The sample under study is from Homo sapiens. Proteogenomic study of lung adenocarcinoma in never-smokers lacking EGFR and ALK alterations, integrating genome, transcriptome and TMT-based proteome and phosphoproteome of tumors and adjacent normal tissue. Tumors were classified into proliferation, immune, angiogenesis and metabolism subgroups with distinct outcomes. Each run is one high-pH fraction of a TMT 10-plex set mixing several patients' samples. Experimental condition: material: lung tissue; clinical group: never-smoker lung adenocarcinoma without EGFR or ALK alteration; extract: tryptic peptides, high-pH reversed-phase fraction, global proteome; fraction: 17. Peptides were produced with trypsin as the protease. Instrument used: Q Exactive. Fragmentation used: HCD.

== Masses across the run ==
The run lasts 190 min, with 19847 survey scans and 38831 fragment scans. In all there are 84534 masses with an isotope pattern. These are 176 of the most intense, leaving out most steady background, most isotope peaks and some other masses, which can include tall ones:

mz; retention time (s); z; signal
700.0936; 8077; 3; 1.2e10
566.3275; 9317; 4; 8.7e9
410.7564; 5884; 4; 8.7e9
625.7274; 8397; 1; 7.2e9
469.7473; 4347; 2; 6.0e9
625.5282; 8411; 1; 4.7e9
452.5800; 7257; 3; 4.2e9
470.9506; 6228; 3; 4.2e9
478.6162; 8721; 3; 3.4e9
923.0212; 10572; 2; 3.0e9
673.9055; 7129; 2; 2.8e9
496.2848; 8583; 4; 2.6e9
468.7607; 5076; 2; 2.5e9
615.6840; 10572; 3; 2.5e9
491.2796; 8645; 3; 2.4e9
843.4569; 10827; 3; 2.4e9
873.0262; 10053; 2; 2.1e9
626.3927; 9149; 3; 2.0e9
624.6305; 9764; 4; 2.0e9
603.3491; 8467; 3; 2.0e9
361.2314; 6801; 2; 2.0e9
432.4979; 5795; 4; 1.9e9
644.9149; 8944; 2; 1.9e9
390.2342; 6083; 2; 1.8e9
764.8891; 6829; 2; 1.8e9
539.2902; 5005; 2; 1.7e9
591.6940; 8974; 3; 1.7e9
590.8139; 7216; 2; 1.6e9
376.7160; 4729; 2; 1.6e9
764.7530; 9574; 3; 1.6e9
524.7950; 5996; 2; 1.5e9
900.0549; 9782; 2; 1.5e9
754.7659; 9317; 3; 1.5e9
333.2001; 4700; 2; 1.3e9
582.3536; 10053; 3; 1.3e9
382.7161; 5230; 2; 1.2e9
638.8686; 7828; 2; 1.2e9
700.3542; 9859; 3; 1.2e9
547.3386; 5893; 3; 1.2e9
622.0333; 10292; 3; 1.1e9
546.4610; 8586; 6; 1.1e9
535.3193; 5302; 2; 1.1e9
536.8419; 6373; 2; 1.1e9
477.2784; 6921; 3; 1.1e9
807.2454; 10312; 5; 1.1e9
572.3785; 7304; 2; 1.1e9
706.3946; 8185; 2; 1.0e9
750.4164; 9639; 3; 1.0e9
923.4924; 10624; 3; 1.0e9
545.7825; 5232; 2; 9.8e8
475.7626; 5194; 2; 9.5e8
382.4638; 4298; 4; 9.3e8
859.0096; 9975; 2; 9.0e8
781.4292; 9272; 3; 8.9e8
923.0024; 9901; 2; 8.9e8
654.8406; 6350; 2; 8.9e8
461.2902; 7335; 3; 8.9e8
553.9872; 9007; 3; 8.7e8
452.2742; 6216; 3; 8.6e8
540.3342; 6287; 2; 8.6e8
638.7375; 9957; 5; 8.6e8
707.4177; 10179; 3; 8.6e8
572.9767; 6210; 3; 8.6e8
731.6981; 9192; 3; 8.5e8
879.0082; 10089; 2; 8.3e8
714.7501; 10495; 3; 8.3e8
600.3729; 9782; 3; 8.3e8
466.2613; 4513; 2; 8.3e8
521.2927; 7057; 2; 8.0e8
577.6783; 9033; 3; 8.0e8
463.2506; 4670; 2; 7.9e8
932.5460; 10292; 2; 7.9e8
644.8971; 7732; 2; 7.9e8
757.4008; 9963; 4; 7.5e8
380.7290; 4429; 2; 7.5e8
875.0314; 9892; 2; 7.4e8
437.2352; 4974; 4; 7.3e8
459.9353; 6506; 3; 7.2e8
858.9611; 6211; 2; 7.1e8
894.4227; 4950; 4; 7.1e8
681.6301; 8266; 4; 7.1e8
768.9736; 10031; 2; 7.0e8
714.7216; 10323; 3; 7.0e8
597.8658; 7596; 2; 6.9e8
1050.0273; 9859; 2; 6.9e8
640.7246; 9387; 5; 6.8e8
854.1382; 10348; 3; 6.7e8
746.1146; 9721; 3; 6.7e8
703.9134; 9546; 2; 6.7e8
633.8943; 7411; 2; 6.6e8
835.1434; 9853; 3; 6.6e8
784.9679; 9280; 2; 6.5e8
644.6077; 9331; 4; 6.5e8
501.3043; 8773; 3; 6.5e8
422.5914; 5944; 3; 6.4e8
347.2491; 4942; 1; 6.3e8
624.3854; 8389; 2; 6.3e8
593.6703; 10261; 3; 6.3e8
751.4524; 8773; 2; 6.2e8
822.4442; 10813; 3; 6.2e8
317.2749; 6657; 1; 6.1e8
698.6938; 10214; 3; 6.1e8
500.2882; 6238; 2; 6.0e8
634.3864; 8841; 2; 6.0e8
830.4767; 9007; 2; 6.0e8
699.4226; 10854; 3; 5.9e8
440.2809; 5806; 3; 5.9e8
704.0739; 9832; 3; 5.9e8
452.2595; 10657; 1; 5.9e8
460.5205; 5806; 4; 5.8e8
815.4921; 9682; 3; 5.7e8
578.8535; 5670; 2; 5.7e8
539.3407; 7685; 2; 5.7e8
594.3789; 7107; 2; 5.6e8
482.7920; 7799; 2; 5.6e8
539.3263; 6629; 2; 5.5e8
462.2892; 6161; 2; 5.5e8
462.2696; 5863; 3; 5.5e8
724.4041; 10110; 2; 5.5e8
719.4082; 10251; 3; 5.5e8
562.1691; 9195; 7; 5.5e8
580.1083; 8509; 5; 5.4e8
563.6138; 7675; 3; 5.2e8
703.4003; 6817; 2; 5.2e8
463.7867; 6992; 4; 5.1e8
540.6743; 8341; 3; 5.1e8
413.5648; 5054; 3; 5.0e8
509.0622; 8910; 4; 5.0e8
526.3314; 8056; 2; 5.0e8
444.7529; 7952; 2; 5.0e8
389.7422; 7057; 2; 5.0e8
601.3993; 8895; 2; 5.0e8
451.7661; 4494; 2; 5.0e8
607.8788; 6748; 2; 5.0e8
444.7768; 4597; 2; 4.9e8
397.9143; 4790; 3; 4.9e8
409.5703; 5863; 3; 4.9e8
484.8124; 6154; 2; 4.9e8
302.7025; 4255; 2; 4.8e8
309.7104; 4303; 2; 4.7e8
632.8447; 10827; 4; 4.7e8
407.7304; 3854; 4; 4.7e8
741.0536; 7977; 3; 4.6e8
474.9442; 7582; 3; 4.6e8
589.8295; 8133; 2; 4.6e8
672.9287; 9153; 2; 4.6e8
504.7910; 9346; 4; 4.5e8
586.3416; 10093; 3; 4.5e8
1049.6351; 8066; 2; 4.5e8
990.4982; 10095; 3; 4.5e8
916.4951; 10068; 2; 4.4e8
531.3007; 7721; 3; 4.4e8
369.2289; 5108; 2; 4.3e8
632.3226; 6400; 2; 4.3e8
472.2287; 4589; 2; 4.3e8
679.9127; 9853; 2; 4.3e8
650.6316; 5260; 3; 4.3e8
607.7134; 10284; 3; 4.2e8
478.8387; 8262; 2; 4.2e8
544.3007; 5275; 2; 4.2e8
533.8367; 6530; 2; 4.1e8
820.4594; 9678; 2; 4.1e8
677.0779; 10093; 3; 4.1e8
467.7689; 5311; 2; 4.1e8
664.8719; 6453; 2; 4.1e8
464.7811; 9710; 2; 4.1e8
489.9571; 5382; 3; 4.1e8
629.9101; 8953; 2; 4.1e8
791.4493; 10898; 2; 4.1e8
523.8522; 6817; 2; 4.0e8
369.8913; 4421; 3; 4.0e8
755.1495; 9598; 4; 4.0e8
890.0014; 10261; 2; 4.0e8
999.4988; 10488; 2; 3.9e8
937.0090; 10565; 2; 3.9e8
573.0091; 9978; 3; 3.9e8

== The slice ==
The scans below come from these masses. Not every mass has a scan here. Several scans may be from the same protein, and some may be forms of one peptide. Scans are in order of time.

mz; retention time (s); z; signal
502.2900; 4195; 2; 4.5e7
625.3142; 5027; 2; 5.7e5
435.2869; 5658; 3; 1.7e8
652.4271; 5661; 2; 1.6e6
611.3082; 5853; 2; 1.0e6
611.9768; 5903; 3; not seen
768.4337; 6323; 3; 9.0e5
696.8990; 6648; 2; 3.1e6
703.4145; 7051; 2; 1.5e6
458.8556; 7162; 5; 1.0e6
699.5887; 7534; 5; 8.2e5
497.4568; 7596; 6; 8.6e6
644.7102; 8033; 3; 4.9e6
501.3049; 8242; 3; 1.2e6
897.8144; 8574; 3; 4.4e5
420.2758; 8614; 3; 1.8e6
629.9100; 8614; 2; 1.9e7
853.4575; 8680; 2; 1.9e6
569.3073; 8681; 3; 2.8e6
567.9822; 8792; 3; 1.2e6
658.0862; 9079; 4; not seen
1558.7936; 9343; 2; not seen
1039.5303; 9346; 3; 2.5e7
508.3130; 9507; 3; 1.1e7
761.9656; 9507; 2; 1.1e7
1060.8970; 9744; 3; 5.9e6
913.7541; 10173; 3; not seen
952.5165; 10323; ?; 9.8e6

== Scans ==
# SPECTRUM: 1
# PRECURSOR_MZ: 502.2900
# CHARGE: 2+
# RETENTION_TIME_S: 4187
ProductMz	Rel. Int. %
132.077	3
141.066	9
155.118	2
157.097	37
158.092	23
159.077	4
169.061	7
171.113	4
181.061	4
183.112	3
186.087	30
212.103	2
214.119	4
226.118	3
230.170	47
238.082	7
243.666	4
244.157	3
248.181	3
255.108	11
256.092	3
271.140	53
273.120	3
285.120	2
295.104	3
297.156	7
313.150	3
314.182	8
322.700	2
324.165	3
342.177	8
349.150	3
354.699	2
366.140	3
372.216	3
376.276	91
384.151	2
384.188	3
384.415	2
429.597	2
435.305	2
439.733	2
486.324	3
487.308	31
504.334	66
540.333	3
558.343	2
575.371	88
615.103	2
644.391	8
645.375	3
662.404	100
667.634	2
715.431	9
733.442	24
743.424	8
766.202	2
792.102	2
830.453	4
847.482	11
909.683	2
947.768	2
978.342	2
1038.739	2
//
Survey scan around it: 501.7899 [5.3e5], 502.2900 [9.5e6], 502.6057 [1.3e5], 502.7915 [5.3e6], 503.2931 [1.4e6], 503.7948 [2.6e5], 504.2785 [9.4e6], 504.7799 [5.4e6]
Marked peaks:
662.404  y4+
376.276  y1+
575.371  y3+
504.334  y2+
271.140  b3+
230.170  tag ion
157.097  b2+
487.308  y2-NH3+
186.087  int(NA)
733.442  y5+
158.092  int(NA-CO)
255.108  int(NAS-H2O)
847.482  y6+
715.431  y5-H2O+
141.066  int(AS-H2O)
644.391  y4-H2O+
342.177  b4+
314.182  a4+
214.119  int(VN)
159.077  int(AS)
830.453  y6-NH3+
486.324  y2-H2O+
273.120  int(NAS)
324.165  b4-H2O+
645.375  y4-NH3+
558.343  y3-NH3+
322.700  y4-H2O++
Leading candidate: GVNASAQK(tmt) (high, 99%)
Source protein: Spectrin beta chain, non-erythrocytic 1 (SPTBN1, Q01082)

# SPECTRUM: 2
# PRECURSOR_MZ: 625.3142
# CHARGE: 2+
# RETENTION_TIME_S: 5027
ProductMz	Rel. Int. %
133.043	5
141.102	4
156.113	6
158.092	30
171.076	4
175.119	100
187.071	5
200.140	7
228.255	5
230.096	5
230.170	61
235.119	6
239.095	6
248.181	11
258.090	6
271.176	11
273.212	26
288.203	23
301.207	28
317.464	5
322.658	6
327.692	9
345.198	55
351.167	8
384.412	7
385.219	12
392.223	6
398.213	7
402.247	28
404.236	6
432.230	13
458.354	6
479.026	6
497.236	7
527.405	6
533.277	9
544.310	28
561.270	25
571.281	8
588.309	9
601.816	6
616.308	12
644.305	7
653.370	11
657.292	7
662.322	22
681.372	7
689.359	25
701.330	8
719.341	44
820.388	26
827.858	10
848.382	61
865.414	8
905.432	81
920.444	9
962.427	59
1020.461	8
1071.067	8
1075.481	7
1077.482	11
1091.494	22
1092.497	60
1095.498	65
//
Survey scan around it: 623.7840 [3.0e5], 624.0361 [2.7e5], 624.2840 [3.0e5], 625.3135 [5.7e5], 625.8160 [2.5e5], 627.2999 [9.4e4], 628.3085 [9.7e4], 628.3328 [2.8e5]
Marked peaks:
175.119  y1+
905.432  y8+
230.170  tag ion
848.382  b6+
962.427  b7+
345.198  b1+
719.341  b5+
158.092  y1-NH3+
402.247  y3+
820.388  a6+
561.270  b3+
689.359  y6+
288.203  y2+
662.322  b4+
432.230  b2+
385.219  y3-NH3+
616.308  prec-H2O++
271.176  y2-NH3+
588.309  y5+
533.277  a3+
701.330  b5-H2O+
571.281  y5-NH3+
644.305  b4-H2O+
404.236  a2+
187.071  int(GE)
Leading candidate: (tmt)-DSETGENIR (high, 99%)
Source protein: Stress-70 protein, mitochondrial (HSPA9, P38646)

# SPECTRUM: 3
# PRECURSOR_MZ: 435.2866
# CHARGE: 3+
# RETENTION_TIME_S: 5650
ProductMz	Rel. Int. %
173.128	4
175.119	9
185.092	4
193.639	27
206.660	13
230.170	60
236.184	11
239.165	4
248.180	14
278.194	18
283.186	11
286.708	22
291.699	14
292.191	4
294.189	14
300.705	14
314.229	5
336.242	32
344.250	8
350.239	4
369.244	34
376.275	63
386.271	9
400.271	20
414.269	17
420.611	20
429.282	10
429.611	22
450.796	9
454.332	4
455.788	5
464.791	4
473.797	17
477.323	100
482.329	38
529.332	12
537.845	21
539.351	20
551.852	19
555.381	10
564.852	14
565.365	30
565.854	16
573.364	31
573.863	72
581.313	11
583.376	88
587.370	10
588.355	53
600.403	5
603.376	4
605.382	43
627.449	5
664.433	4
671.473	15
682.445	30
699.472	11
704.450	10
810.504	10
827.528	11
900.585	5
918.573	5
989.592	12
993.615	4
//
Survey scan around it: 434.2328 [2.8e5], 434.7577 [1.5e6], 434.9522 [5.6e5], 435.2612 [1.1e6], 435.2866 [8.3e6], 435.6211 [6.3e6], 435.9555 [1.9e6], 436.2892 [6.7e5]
Marked peaks:
477.323  y2+
583.376  b3-NH3+
376.275  y1+
230.170  tag ion
588.355  y3-NH3+
605.382  y3+
482.329  b2-NH3+
682.445  b4-NH3+
193.639  b1++
429.611  prec-NH3+++
414.269  b5++
671.473  a4+
291.699  b3-H2O++
300.705  b3++
294.189  y3-H2O++
699.472  b4+
827.528  b5+
429.282  prec-H2O+++
704.450  y4+
587.370  y3-H2O+
810.504  b5-NH3+
386.271  b1+
600.403  b3+
918.573  y6+
455.788  b6-H2O++
239.165  y2++
292.191  b3-NH3++
350.239  b4++
464.791  b6++
Leading candidate: (tmt)-RLTVQTK(tmt) (high, 98%)
Source protein: Spectrin beta chain, non-erythrocytic 1 (SPTBN1, Q01082)

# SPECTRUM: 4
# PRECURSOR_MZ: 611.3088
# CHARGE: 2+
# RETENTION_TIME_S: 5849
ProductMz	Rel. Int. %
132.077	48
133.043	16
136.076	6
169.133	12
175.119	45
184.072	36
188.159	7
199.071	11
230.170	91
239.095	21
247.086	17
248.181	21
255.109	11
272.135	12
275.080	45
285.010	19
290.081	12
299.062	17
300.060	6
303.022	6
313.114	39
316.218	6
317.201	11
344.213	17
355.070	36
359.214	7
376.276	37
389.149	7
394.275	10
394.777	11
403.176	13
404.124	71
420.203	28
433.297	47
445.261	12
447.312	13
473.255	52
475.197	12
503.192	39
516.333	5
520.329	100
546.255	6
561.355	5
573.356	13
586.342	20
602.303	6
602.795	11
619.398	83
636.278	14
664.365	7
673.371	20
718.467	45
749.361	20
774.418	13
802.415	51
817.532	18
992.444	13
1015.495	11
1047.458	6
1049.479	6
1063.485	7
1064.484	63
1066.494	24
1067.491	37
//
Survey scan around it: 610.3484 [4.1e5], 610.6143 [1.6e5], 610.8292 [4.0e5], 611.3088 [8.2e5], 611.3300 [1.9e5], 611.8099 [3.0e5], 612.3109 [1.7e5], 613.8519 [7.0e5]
Marked peaks:
230.170  tag ion
473.255  b2+
802.415  b5+
175.119  y1+
420.203  y3+
586.342  b3+
749.361  y6+
673.371  b4+
344.213  b1+
636.278  y5+
774.418  a5+
403.176  y3-NH3+
272.135  y2-NH3+
445.261  a2+
602.795  prec-NH3++
316.218  a1+
602.303  prec-H2O++
Leading candidate: (tmt)-NEISEMNR (high, 99%)
Source protein: Keratin, type II cytoskeletal 7 (KRT7, P08729) (or a close relative)

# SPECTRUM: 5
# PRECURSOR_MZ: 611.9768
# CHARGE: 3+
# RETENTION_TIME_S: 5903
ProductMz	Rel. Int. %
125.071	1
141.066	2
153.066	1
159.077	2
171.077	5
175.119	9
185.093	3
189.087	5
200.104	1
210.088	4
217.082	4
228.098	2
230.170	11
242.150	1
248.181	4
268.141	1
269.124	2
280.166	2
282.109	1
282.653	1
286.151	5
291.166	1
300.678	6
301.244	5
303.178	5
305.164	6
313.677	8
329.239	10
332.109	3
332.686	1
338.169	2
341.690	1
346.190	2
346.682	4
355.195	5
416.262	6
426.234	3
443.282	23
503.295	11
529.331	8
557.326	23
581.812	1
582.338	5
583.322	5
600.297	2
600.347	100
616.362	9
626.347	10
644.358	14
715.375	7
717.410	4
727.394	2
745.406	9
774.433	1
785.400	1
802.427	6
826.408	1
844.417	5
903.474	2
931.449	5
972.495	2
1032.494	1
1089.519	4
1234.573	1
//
Marked peaks:
600.347  y5+
557.326  b3+
443.282  b2+
644.358  b4+
230.170  tag ion
503.295  y4+
626.347  b4-H2O+
329.239  b1+
175.119  y1+
745.406  b5+
616.362  a4+
529.331  a3+
715.375  y6+
802.427  b6+
300.678  y5++
416.262  y3+
583.322  y5-NH3+
931.449  y8+
171.077  int(ST-H2O)
844.417  y7+
286.151  y2-NH3+
301.244  a1+
189.087  int(ST)
303.178  y2+
582.338  y5-H2O+
717.410  a5+
1089.519  y10+
217.082  int(SE)
185.093  int(PS)
332.109  int(SED)
426.234  int(PSLQ)
727.394  b5-H2O+
159.077  int(TG)
972.495  b8-H2O+
903.474  b7+
141.066  int(TG-H2O)
1032.494  y9+
1234.573  b10+
785.400  b6-NH3+
242.150  int(LQ)
826.408  y7-H2O+
774.433  a6+
Leading candidate: (tmt)-VNNSTGTSEDPSLQR (high, 99%)
Source protein: BAR/IMD domain-containing adapter protein 2-like 1 (BAIAP2L1, Q9UHR4)

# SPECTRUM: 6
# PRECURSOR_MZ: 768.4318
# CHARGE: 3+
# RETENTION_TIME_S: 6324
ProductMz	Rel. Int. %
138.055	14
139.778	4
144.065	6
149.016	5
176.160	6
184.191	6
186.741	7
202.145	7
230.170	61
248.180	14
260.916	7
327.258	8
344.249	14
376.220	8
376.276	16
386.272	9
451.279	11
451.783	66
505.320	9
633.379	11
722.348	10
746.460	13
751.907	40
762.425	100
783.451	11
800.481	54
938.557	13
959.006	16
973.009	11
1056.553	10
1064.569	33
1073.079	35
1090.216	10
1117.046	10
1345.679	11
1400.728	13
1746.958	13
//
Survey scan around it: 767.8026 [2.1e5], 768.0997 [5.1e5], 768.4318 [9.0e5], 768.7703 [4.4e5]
Marked peaks:
762.425  prec-NH3+++
451.783  y5++
230.170  tag ion
800.481  b5+
751.907  y11++
376.276  y1+
959.006  y15++
1400.728  b11+
746.460  y4+
633.379  y3+
783.451  b5-NH3+
505.320  y2+
386.272  b1+
Leading candidate: (tmt)-RLVSDGNINSDRIQEK(tmt) at M+1 (fairly high, 90%)
Source protein: Spectrin beta chain, non-erythrocytic 1 (SPTBN1, Q01082)

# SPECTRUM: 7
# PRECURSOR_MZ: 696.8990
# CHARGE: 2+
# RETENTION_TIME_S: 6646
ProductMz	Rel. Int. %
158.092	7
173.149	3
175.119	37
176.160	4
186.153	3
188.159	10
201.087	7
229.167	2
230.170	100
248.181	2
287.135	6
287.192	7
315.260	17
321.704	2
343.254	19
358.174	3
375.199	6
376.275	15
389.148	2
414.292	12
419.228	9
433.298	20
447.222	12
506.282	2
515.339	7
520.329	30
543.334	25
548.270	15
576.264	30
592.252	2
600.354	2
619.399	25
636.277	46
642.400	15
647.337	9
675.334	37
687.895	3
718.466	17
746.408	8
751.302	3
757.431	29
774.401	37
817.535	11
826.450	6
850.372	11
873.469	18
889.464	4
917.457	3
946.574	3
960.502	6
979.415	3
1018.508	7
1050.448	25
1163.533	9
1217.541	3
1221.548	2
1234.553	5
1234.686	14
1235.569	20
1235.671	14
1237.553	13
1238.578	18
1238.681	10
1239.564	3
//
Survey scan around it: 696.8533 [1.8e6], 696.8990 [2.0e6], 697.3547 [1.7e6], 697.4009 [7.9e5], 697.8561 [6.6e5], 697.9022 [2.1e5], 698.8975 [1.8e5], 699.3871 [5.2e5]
Marked peaks:
230.170  tag ion
675.334  b4+
774.401  b5+
520.329  y3+
576.264  b3+
619.399  y4+
433.298  y2+
873.469  b6+
718.466  y5+
548.270  a3+
376.275  y1+
447.222  b2+
817.535  y6+
647.337  a4+
419.228  a2+
746.408  a5+
287.192  b1+
960.502  b7+
687.895  prec-H2O++
946.574  y7+
389.148  int(C(cam)EV)
Leading candidate: (tmt)-GC(cam)EVVVSGK(tmt) (high, 99%)
Source protein: Small ribosomal subunit protein uS3 (RPS3, P23396)
Probable second peptide in the scan: (tmt)-IAEVDC(cam)TAER/2 at m/z 696.85, with y1+ 175.119, y3+ 375.199, b2+ 414.292, b3+ 543.334, y5+ 636.277, b4+ 642.400, y6+ 751.302, b5+ 757.431, y7+ 850.372, b6+ 917.457, y8+ 979.415, b7+ 1018.508, y9+ 1050.448

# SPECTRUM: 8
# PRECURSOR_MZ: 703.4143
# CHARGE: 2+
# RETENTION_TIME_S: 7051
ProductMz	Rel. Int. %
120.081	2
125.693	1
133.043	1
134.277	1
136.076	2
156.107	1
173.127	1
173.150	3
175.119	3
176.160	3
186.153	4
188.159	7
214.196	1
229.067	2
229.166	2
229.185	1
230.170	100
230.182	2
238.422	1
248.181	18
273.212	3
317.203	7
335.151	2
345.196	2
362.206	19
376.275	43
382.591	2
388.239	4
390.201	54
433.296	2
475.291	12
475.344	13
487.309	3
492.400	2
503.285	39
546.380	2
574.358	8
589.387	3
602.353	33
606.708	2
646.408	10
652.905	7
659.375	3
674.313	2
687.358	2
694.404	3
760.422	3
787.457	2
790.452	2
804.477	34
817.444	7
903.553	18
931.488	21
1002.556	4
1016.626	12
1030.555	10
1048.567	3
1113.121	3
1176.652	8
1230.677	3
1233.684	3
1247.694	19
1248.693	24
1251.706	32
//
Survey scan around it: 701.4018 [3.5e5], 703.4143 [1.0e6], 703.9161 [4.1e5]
Marked peaks:
230.170  tag ion
390.201  b1+
376.275  y1+
503.285  b2+
804.477  y6+
602.353  b3+
931.488  b7+
362.206  a1+
903.553  y7+
475.344  y2+
475.291  a2+
1016.626  y8+
1030.555  b8+
646.408  y4+
574.358  a3+
817.444  b6+
1002.556  a8+
589.387  y3+
694.404  prec-H2O++
760.422  b5+
787.457  y6-NH3+
133.043  C(cam) immonium
Leading candidate: (tmt)-C(cam)LVTGGNVK(tmt) (high, 98%)
Source protein: Cell cycle checkpoint control protein RAD9A (RAD9A, Q99638)

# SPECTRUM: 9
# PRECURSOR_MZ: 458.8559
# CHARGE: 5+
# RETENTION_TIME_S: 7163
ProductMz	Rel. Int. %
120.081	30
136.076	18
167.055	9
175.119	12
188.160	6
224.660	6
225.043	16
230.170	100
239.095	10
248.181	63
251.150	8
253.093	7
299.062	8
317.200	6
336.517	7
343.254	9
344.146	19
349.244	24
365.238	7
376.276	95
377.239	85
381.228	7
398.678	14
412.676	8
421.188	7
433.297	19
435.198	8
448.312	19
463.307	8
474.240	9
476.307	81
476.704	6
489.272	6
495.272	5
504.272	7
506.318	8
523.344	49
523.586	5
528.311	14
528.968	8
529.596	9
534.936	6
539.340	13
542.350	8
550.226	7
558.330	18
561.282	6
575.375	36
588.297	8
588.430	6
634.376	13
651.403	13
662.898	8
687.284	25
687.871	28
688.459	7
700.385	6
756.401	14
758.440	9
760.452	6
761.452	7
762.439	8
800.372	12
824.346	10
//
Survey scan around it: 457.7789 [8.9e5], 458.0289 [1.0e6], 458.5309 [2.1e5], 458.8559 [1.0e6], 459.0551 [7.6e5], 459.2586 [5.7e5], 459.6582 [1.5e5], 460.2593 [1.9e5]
Marked peaks:
230.170  tag ion
376.276  y1+
377.239  b1+
476.307  b2+
523.344  y2+
575.375  b3+
120.081  F immonium
687.871  b9++
349.244  a1+
448.312  a2+
136.076  Y immonium
756.401  b10++
634.376  y3-NH3+
651.403  y3+
762.439  y4-NH3+
251.150  int(IH)
435.198  int(DRY)
506.318  y2-NH3+
761.452  y4-H2O+
550.226  int(DRYD)
688.459  b4+
253.093  int(HD)
534.936  y10+++
Leading candidate: (tmt)-FVVIHDRYDHQQFK(tmt) (high, 99%)
Source protein: DNA methyltransferase 1-associated protein 1 (DMAP1, Q9NPF5)

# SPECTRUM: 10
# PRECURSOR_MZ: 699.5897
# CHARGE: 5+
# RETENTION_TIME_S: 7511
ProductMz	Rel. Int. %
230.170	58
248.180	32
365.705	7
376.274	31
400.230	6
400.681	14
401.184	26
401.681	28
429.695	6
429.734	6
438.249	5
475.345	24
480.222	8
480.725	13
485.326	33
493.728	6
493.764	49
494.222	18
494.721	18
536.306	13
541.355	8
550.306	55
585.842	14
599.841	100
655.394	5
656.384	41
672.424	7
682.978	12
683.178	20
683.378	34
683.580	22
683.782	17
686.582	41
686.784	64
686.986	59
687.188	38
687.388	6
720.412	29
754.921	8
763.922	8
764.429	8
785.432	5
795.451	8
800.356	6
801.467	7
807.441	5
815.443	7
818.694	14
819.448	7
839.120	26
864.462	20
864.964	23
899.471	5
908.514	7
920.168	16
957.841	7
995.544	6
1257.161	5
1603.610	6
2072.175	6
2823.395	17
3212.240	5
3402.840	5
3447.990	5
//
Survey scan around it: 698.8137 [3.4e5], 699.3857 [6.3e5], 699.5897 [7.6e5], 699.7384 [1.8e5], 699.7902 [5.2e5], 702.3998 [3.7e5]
Marked peaks:
599.841  b9++
686.784  prec-CH4SO^5 13C
686.986  prec-CH4SO^5 13C2
230.170  tag ion
550.306  b8++
493.764  b7++
656.384  b10++
686.582  prec-CH4SO^5
687.188  prec-CH4SO^5 13C3
376.274  y1+
720.412  b11++
839.120  b20+++
475.345  y2+
864.964  b15++ 13C
864.462  b15++
754.921  b12-H2O++
764.429  b12++ 13C
763.922  b12++
672.424  y4-CH4SO+
957.841  b23+++
801.467  y5-CH4SO+
365.705  b5++
429.734  b6++
807.441  b13++
Leading candidate: (tmt)-GTGREQQIVIQSSGGLSK(tmt)DDIENM(ox)VK(tmt) at M+1 (fairly high, 85%)
Source protein: Stress-70 protein, mitochondrial (HSPA9, P38646)

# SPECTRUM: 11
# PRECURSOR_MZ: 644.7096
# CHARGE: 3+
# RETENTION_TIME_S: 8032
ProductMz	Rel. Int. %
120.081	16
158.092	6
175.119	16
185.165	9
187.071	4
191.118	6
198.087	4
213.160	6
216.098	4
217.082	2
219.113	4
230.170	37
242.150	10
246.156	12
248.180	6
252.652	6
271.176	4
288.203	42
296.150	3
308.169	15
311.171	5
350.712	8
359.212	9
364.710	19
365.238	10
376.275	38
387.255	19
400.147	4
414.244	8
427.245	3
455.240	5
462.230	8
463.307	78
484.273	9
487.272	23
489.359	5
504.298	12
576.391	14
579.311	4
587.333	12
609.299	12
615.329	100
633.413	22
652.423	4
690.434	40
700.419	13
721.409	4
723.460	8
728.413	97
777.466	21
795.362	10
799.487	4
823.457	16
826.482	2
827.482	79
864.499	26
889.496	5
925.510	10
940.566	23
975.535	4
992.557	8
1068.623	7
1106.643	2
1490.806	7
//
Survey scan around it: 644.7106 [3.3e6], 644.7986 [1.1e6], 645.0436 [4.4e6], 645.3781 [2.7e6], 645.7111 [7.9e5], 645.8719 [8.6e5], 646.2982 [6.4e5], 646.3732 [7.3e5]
Marked peaks:
615.329  b3+
728.413  b4+
827.482  b5+
463.307  y2+
690.434  y5+
376.275  y1+
230.170  tag ion
864.499  y7+
940.566  b6+
487.272  b2+
633.413  y4+
777.466  y6+
576.391  y3+
700.419  a4+
587.333  a3+
242.150  int(QI)
359.212  b1+
185.165  int(IV-CO)
992.557  y8+
1068.623  b7+
213.160  int(IV)
198.087  int(QS-H2O)
799.487  a5+
216.098  int(QS)
975.535  y8-NH3+
Leading candidate: (tmt)-EQQIVIQSSGGLSK(tmt) (high, 99%)
Source protein: Stress-70 protein, mitochondrial (HSPA9, P38646)

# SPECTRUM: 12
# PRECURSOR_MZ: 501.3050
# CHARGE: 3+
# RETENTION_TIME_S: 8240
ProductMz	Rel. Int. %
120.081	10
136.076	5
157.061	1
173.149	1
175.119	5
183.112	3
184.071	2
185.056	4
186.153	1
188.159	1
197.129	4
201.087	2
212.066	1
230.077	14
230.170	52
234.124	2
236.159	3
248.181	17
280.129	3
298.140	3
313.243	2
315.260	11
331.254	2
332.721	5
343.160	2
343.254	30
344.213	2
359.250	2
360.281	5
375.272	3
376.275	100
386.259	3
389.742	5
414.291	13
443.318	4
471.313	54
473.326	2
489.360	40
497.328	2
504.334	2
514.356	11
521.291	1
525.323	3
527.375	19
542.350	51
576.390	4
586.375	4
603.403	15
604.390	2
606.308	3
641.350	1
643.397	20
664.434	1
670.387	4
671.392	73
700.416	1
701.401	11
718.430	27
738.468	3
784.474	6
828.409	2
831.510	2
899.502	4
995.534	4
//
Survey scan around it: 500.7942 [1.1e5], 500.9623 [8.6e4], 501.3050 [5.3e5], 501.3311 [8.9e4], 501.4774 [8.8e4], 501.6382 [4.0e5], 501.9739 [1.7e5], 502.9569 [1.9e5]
Marked peaks:
376.275  y1+
671.392  b4+
471.313  b2+
230.170  tag ion
542.350  b3+
489.360  y2+
343.254  b1+
718.430  y4+
643.397  a4+
603.403  y3+
230.077  int(DN)
315.260  a1+
514.356  a3+
701.401  y4-NH3+
784.474  b5+
443.318  a2+
899.502  b6+
995.534  b7-H2O+
586.375  y3-NH3+
525.323  b3-NH3+
343.160  int(IDN)
831.510  y5+
359.250  y1-NH3+
201.087  int(AE)
700.416  y4-H2O+
Leading candidate: (tmt)-LQAEIDNIK(tmt) (high, 99%)
Source protein: Keratin, type II cytoskeletal 7 (KRT7, P08729) (or a close relative)

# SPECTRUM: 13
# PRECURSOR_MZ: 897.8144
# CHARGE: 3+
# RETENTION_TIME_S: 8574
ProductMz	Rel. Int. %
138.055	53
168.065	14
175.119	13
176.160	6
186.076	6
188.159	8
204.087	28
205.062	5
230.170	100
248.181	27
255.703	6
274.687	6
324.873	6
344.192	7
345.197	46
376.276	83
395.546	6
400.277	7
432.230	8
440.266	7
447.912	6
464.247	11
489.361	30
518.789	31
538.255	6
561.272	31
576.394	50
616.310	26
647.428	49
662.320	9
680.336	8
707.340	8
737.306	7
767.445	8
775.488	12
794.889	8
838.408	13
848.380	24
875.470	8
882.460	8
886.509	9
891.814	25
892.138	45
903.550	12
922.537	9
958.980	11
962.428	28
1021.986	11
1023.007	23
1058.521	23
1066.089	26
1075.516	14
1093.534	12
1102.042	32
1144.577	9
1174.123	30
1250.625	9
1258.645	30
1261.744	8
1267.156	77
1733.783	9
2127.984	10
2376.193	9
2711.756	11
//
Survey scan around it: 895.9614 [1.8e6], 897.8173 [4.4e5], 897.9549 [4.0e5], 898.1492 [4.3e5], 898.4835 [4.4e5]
Compared with scan 2, this peptide measures about 1441.81 Da heavier. Recurring here: that scan's b1+, b2+, b3+, b4+, b6+ and b7+.
Marked peaks:
230.170  tag ion
376.276  y1+
576.394  y3+
647.428  y4+
345.197  b1+
892.138  prec-NH3+++
1102.042  b19++
561.272  b3+
1174.123  y20++
489.361  y2+
962.428  b7+
616.310  b9++
1066.089  y18++
891.814  prec-H2O+++
848.380  b6+
1023.007  b17++
1058.521  b18++
1075.516  b8+
838.408  b14++
903.550  y6+
775.488  y5+
1093.534  b19-NH3++
958.980  b16++
922.537  y15++
662.320  b4+
1261.744  y10+
794.889  b13++
680.336  b10++
707.340  b11-NH3++
432.230  b2+
Leading candidate: (tmt)-DSETGENIRQAASSLQQASLK(tmt) (high, 99%)
Source protein: Stress-70 protein, mitochondrial (HSPA9, P38646)

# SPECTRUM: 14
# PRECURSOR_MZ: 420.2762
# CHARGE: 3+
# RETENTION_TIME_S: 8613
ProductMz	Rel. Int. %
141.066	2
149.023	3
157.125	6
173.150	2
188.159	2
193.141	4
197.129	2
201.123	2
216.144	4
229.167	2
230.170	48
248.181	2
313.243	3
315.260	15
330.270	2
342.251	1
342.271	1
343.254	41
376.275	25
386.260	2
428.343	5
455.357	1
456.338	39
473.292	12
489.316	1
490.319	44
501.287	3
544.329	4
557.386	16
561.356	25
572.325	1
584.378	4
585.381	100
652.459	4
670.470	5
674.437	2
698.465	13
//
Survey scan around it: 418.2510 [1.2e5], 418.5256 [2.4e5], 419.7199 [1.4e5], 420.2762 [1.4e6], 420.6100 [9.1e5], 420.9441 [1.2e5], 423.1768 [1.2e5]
Marked peaks:
585.381  b3+
230.170  tag ion
490.319  y2+
343.254  b1+
456.338  b2+
561.356  y3+
376.275  y1+
557.386  a3+
315.260  a1+
698.465  b4+
473.292  y2-NH3+
670.470  a4+
428.343  a2+
544.329  y3-NH3+
674.437  y4+
Leading candidate: (tmt)-IIEIANK(tmt) (high, 99%)
Source protein: Myeloid cell nuclear differentiation antigen (MNDA, P41218)

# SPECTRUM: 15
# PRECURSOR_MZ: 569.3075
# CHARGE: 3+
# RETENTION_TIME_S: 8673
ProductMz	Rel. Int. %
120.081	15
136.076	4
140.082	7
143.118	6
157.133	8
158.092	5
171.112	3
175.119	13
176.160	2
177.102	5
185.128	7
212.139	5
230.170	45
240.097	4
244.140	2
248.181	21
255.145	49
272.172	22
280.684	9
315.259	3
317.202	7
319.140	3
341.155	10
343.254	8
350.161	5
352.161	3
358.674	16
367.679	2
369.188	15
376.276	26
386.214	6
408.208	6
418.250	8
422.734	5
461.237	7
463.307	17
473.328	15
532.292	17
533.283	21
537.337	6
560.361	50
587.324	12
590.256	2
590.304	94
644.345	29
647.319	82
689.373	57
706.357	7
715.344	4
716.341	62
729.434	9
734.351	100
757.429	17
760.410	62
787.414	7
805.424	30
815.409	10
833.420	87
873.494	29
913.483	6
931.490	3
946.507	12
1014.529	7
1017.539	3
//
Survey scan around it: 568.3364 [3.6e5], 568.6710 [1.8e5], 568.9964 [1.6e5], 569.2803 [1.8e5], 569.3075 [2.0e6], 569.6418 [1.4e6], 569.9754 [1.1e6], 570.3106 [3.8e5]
Marked peaks:
734.351  b5+
590.304  y5+
833.420  b6+
647.319  b4+
760.410  y7+
716.341  b5-H2O+
689.373  y6+
255.145  y2-NH3+
230.170  tag ion
805.424  a6+
873.494  y8+
272.172  y2+
533.283  y4+
532.292  b3+
120.081  F immonium
369.188  y3-NH3+
175.119  y1+
946.507  b7+
815.409  b6-H2O+
157.133  int(LA-CO)
418.250  b2+
706.357  a5+
185.128  int(LA)
317.202  b1+
386.214  y3+
143.118  int(AV-CO)
158.092  y1-NH3+
319.140  int(GFN)
1017.539  b8+
171.112  int(AV)
Leading candidate: (tmt)-STNDSVLAVGFNPR (high, 99%)
Source protein: Echinoderm microtubule-associated protein-like 3 (EML3, Q32P44)

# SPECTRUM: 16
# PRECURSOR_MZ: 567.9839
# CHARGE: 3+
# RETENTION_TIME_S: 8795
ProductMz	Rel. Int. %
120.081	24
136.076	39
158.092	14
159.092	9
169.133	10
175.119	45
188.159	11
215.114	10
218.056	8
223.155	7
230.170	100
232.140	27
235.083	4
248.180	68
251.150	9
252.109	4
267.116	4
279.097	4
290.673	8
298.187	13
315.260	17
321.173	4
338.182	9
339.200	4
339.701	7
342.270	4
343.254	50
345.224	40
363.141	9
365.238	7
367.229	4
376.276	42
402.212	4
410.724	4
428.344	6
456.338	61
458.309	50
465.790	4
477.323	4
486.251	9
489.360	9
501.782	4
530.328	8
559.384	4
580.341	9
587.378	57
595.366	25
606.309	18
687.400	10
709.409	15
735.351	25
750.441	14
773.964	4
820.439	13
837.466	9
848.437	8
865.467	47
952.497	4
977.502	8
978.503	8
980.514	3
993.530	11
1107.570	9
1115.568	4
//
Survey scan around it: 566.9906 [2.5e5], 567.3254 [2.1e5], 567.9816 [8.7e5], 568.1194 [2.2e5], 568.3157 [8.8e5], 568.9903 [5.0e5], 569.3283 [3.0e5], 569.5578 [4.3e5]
Marked peaks:
230.170  tag ion
456.338  b2+
587.378  b3+
343.254  b1+
458.309  y4+
865.467  b5+
175.119  y1+
345.224  y3+
136.076  Y immonium
232.140  y2+
595.366  y5+
315.260  a1+
709.409  y6+
158.092  y1-NH3+
750.441  b4+
298.187  y5++
820.439  y7-NH3+
993.530  b6+
215.114  y2-NH3+
251.150  int(HL)
1107.570  b7+
837.466  y7+
223.155  int(HL-CO)
428.344  a2+
559.384  a3+
1115.568  y9+
952.497  y8+
252.109  int(NH)
410.724  y7-NH3++
279.097  int(YD)
Leading candidate: (tmt)-IIMYDQNHLLGR (high, 99%)
Source protein: RNA polymerase-associated protein CTR9 homolog (CTR9, Q6PD62)

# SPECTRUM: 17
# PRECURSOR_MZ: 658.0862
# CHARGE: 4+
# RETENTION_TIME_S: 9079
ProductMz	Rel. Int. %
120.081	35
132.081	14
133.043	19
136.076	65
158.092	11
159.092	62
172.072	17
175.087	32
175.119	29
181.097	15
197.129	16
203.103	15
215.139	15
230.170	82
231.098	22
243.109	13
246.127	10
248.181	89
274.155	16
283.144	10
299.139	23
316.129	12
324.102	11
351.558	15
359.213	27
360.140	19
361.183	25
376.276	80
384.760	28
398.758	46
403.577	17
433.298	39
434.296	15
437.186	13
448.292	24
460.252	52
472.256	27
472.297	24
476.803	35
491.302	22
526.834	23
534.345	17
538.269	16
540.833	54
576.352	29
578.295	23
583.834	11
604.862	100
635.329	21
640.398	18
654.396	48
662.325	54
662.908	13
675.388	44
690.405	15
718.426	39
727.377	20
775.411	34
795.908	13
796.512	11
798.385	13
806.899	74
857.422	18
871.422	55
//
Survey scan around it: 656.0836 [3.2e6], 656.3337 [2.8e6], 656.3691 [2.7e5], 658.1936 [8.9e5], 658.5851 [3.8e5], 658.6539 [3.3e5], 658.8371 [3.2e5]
Marked peaks:
230.170  tag ion
806.899  b11++
159.092  W immonium
871.422  b12++
662.325  y5+
460.252  y4+
120.081  F immonium
775.411  y6+
175.119  y1+
472.256  int(LW(ox)VG)
359.213  b1+
361.183  y3+
472.297  b2+
635.329  b8++
538.269  b11+++
181.097  y3++
798.385  b11-NH3++
158.092  y1-NH3+
Leading candidate: (tmt)-EIHQFNRDVEDEILW(ox)VGER (fairly high, 90%)
Source protein: Spectrin beta chain, non-erythrocytic 1 (SPTBN1, Q01082)

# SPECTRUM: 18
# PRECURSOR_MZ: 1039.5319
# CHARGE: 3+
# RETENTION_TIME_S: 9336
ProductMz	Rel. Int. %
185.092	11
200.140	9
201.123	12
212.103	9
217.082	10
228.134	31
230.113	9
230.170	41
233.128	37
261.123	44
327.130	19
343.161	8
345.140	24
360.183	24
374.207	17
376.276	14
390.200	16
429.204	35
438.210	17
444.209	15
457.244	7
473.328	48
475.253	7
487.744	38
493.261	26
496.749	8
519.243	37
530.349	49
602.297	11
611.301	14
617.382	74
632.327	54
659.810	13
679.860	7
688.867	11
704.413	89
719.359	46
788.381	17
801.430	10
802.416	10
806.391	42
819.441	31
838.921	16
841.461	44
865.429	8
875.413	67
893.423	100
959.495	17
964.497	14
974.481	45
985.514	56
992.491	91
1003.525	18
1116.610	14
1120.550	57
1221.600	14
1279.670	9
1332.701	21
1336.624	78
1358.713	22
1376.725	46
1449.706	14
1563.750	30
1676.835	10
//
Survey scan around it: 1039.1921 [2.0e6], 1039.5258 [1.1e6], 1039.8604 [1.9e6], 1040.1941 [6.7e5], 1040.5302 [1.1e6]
Marked peaks:
893.423  b6+
992.491  b7+
704.413  y5+
1336.624  b10+
617.382  y4+
875.413  b6-H2O+
1120.550  b8+
632.327  b3+
530.349  y3+
473.328  y2+
1376.725  y11-CH4SO+
719.359  b4+
974.481  b7-H2O+
261.123  int(PY)
806.391  b5+
230.170  tag ion
233.128  int(PY-CO)
519.243  b2+
228.134  int(VQ)
819.441  y6+
1563.750  b12+
345.140  int(QTD)
327.130  int(QTD-H2O)
1003.525  y8-CH4SO+
374.207  int(LPY)
788.381  b5-H2O+
390.200  b1+
444.209  int(VQTD)
1449.706  b11+
1221.600  b9+
376.276  y1+
964.497  a7+
1116.610  y9-CH4SO+
201.123  int(LS)
801.430  y6-H2O+
802.416  y6-NH3+
1676.835  b13+
217.082  int(TD)
230.113  int(QT)
212.103  int(QT-H2O)
1279.670  y10-CH4SO+
200.140  int(VQ-CO)
865.429  a6+
343.161  int(DIN)
475.253  int(PYLT)
Leading candidate: (tmt)-C(cam)ELSSSVQTDINLPYLTM(ox)DSSGPK(tmt) (medium, 80%); or (tmt)-C(cam)ELSSSVQTDINLP(ox)YLTMDSSGPK(tmt) (very low, 10%)
The doubt is over which residue is modified.
Source protein: Stress-70 protein, mitochondrial (HSPA9, P38646)

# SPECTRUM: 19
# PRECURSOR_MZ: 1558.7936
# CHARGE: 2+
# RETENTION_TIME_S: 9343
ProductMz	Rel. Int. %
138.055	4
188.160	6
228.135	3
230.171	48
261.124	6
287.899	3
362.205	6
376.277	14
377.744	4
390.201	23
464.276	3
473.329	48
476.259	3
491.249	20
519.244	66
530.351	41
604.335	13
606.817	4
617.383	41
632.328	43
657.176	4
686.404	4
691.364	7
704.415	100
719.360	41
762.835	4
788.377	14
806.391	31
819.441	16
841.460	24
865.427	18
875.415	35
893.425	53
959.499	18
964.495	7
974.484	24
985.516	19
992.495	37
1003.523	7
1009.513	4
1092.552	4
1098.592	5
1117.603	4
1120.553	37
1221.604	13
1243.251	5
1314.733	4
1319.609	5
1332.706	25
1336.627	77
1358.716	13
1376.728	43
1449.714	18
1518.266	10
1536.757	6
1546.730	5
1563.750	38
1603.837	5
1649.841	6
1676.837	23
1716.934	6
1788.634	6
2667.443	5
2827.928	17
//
Marked peaks:
704.415  y5+
1336.627  b10+
519.244  b2+
893.425  b6+
473.329  y2+
230.171  tag ion
632.328  b3+
1376.728  y11-CH4SO+
617.383  y4+
530.351  y3+
719.360  b4+
1563.750  b12+
992.495  b7+
1120.553  b8+
875.415  b6-H2O+
806.391  b5+
974.484  b7-H2O+
390.201  b1+
1676.837  b13+
491.249  a2+
865.427  a6+
1449.714  b11+
819.441  y6+
788.377  b5-H2O+
376.277  y1+
1221.604  b9+
604.335  a3+
691.364  a4+
1003.523  y8-CH4SO+
964.495  a7+
362.205  a1+
1716.934  y14-CH4SO+
1649.841  y13-H2O+
261.124  int(PY)
1546.730  b12-NH3+
1319.609  b10-NH3+
686.404  y5-H2O+
1092.552  a8+
228.135  int(VQ)
Leading candidate: (tmt)-C(cam)ELSSSVQTDINLPYLTM(ox)DSSGPK(tmt) (medium, 80%); or (tmt)-C(cam)ELSSSVQTDINLP(ox)YLTMDSSGPK(tmt) (very low, 10%)
The doubt is over which residue is modified.
Source protein: Stress-70 protein, mitochondrial (HSPA9, P38646)

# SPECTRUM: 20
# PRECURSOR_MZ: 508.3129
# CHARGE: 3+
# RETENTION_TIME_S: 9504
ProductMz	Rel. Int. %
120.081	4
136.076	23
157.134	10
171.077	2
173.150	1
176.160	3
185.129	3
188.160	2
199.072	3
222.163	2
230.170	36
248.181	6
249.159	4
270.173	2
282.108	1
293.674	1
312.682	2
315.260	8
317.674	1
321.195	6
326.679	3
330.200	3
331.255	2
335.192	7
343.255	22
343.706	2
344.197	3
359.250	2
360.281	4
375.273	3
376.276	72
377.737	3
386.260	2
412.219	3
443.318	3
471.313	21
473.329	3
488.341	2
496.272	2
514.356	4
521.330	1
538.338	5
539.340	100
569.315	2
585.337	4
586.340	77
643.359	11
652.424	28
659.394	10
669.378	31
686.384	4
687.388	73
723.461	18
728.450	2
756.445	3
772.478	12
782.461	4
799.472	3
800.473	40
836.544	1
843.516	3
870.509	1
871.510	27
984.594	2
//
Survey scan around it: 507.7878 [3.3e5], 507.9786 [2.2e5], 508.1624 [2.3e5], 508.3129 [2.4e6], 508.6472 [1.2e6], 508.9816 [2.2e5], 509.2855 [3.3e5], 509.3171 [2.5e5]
Marked peaks:
539.340  y2+
586.340  b3+
687.388  b4+
376.276  y1+
800.473  b5+
230.170  tag ion
669.378  b4-H2O+
652.424  y3+
871.510  b6+
136.076  Y immonium
343.255  b1+
471.313  b2+
723.461  y4+
772.478  a5+
157.134  int(LA-CO)
659.394  a4+
315.260  a1+
782.461  b5-H2O+
843.516  a6+
185.129  int(LA)
443.318  a2+
569.315  b3-NH3+
984.594  b7+
270.173  y2++
359.250  y1-NH3+
521.330  y2-H2O+
836.544  y5+
Leading candidate: (tmt)-LQDTLALYK(tmt) (high, 99%)
Source protein: Spectrin beta chain, non-erythrocytic 1 (SPTBN1, Q01082)

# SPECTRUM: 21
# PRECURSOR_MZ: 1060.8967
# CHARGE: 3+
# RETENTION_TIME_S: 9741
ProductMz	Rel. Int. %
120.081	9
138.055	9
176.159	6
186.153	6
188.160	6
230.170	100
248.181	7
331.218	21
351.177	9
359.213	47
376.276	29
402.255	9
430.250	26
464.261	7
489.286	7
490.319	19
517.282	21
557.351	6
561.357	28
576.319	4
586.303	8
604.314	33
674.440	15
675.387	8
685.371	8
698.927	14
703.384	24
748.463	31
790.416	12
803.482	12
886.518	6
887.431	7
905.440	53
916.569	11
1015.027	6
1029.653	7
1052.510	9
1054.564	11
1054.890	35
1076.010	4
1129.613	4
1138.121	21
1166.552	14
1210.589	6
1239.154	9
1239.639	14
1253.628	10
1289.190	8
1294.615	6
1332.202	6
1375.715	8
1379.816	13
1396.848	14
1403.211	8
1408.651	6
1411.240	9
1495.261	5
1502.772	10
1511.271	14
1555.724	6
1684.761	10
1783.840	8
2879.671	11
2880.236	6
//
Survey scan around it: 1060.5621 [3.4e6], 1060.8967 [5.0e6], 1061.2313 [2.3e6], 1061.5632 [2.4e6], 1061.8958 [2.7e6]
Marked peaks:
230.170  tag ion
905.440  b7+
359.213  b1+
1054.890  prec-NH3+++
604.314  b4+
748.463  y11++
376.276  y1+
561.357  y3+
430.250  b2+
703.384  b5+
331.218  a1+
517.282  b3+
1138.121  y17++
490.319  y2+
674.440  y4+
698.927  y10++
1166.552  b9+
1396.848  y10+
1379.816  y10-NH3+
790.416  b6+
803.482  y5+
1054.564  prec-H2O+++
916.569  y6+
1253.628  b20++
1684.761  b13+
1052.510  b8+
1411.240  y23++
120.081  F immonium
1239.154  y19++
402.255  a2+
1375.715  y22++
586.303  b4-H2O+
1783.840  b14+
675.387  a5+
685.371  b5-H2O+
1029.653  y7+
887.431  b7-H2O+
489.286  a3+
1408.651  b11+
1555.724  b12+
1332.202  y21++
886.518  y13++
1294.615  b10+
576.319  a4+
1076.010  b17++
1129.613  y17-NH3++
Leading candidate: (tmt)-EASSVSDFNQNFEVPNRIIEIANK(tmt) at M+1 (high, 99%)
Source protein: Myeloid cell nuclear differentiation antigen (MNDA, P41218)

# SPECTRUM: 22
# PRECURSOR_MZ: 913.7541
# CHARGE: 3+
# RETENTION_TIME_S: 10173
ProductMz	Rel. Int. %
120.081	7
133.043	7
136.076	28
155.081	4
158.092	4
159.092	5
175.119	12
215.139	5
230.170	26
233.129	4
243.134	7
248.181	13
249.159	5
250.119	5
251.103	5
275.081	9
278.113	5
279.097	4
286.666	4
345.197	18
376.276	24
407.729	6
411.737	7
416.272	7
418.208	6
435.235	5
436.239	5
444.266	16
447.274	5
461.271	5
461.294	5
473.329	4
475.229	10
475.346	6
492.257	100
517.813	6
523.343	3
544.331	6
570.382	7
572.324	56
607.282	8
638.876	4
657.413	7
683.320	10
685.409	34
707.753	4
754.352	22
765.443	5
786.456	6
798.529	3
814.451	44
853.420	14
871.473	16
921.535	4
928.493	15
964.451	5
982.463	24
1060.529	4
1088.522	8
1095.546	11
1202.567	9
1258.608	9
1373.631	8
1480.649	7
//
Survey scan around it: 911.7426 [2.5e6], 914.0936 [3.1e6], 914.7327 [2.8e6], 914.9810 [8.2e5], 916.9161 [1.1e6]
Marked peaks:
492.257  y4+
572.324  b3+
814.451  b5+
685.409  b4+
136.076  Y immonium
230.170  tag ion
982.463  y8+
754.352  y6+
345.197  b1+
444.266  b2+
871.473  b6+
928.493  b7+
853.420  y7+
175.119  y1+
1095.546  y9+
475.229  y4-NH3+
1258.608  y10+
275.081  int(C(cam)N)
1202.567  b9+
1373.631  y11+
1088.522  b8+
607.282  y5+
243.134  int(LE)
657.413  a4+
133.043  C(cam) immonium
416.272  a2+
1480.649  b11+
120.081  F immonium
418.208  y3-NH3+
544.331  a3+
786.456  a5+
251.103  int(YD-CO)
250.119  int(NY-CO)
215.139  int(LE-CO)
964.451  y8-H2O+
278.113  int(NY)
435.235  y3+
155.081  int(GP)
279.097  int(YD)
1060.529  a8+
158.092  y1-NH3+
Leading candidate: (tmt)-DVQLEGGC(cam)NYDYIEVFDGPYR at M+1 (fairly high, 90%)
Source protein: Scavenger receptor cysteine-rich domain-containing protein DMBT1 (DMBT1, Q9UGM3)

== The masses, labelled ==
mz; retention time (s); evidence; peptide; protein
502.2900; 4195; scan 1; GVNASAQK(tmt); SPTBN1
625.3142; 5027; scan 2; (tmt)-DSETGENIR; HSPA9
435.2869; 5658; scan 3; (tmt)-RLTVQTK(tmt); SPTBN1
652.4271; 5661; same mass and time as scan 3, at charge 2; (tmt)-RLTVQTK(tmt); SPTBN1
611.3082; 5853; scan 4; (tmt)-NEISEMNR; KRT7 (or a close relative)
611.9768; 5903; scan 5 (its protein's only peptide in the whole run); (tmt)-VNNSTGTSEDPSLQR; BAIAP2L1 (rests on one peptide)
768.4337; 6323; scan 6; (tmt)-RLVSDGNINSDRIQEK(tmt) at M+1; SPTBN1
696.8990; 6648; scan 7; (tmt)-GC(cam)EVVVSGK(tmt); RPS3
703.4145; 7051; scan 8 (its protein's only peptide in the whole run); (tmt)-C(cam)LVTGGNVK(tmt); RAD9A (rests on one peptide)
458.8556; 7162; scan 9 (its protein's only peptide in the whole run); (tmt)-FVVIHDRYDHQQFK(tmt); DMAP1 (rests on one peptide)
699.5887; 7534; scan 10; (tmt)-GTGREQQIVIQSSGGLSK(tmt)DDIENM(ox)VK(tmt) at M+1; HSPA9
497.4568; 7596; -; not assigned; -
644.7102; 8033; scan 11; (tmt)-EQQIVIQSSGGLSK(tmt); HSPA9
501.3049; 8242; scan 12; (tmt)-LQAEIDNIK(tmt); KRT7 (or a close relative)
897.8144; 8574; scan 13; (tmt)-DSETGENIRQAASSLQQASLK(tmt); HSPA9
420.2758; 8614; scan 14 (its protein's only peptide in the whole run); (tmt)-IIEIANK(tmt); MNDA (rests on one peptide)
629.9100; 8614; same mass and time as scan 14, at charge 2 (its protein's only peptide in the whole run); (tmt)-IIEIANK(tmt); MNDA (rests on one peptide)
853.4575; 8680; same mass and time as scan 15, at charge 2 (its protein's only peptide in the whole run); (tmt)-STNDSVLAVGFNPR; EML3 (rests on one peptide)
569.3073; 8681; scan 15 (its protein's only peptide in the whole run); (tmt)-STNDSVLAVGFNPR; EML3 (rests on one peptide)
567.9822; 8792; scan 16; (tmt)-IIMYDQNHLLGR; CTR9
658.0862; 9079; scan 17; (tmt)-EIHQFNRDVEDEILW(ox)VGER; SPTBN1
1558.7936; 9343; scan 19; (tmt)-C(cam)ELSSSVQTDINLPYLTM(ox)DSSGPK(tmt) (site uncertain); HSPA9
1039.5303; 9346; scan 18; (tmt)-C(cam)ELSSSVQTDINLPYLTM(ox)DSSGPK(tmt) (site uncertain); HSPA9
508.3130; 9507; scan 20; (tmt)-LQDTLALYK(tmt); SPTBN1
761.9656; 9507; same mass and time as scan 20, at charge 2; (tmt)-LQDTLALYK(tmt); SPTBN1
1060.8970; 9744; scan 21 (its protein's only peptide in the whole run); (tmt)-EASSVSDFNQNFEVPNRIIEIANK(tmt) at M+1; MNDA (rests on one peptide)
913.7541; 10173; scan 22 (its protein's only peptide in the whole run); (tmt)-DVQLEGGC(cam)NYDYIEVFDGPYR at M+1; DMBT1 (rests on one peptide)
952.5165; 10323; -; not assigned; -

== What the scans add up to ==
- Scans 1, 3, 6, 17 and 20: 5 peptides of Spectrin beta chain, non-erythrocytic 1 (SPTBN1, Q01082). These scans cover residues 586-593, 845-853, 1234-1249, 1460-1466 and 1486-1504 of its 2364 residues.
- Scans 2, 10, 11, 13, 18 and 19: 5 peptides of Stress-70 protein, mitochondrial (HSPA9, P38646). These scans cover residues 317-340, 538-563 and 626-646 of its 679 residues.
- Scans 4 and 12: 2 peptides of Keratin, type II cytoskeletal 7 (KRT7, P08729). These scans cover residues 306-313 and 318-326 of its 469 residues.
- Scans 14 and 21: 2 peptides of Myeloid cell nuclear differentiation antigen (MNDA, P41218). These scans cover residues 282-305 of its 407 residues.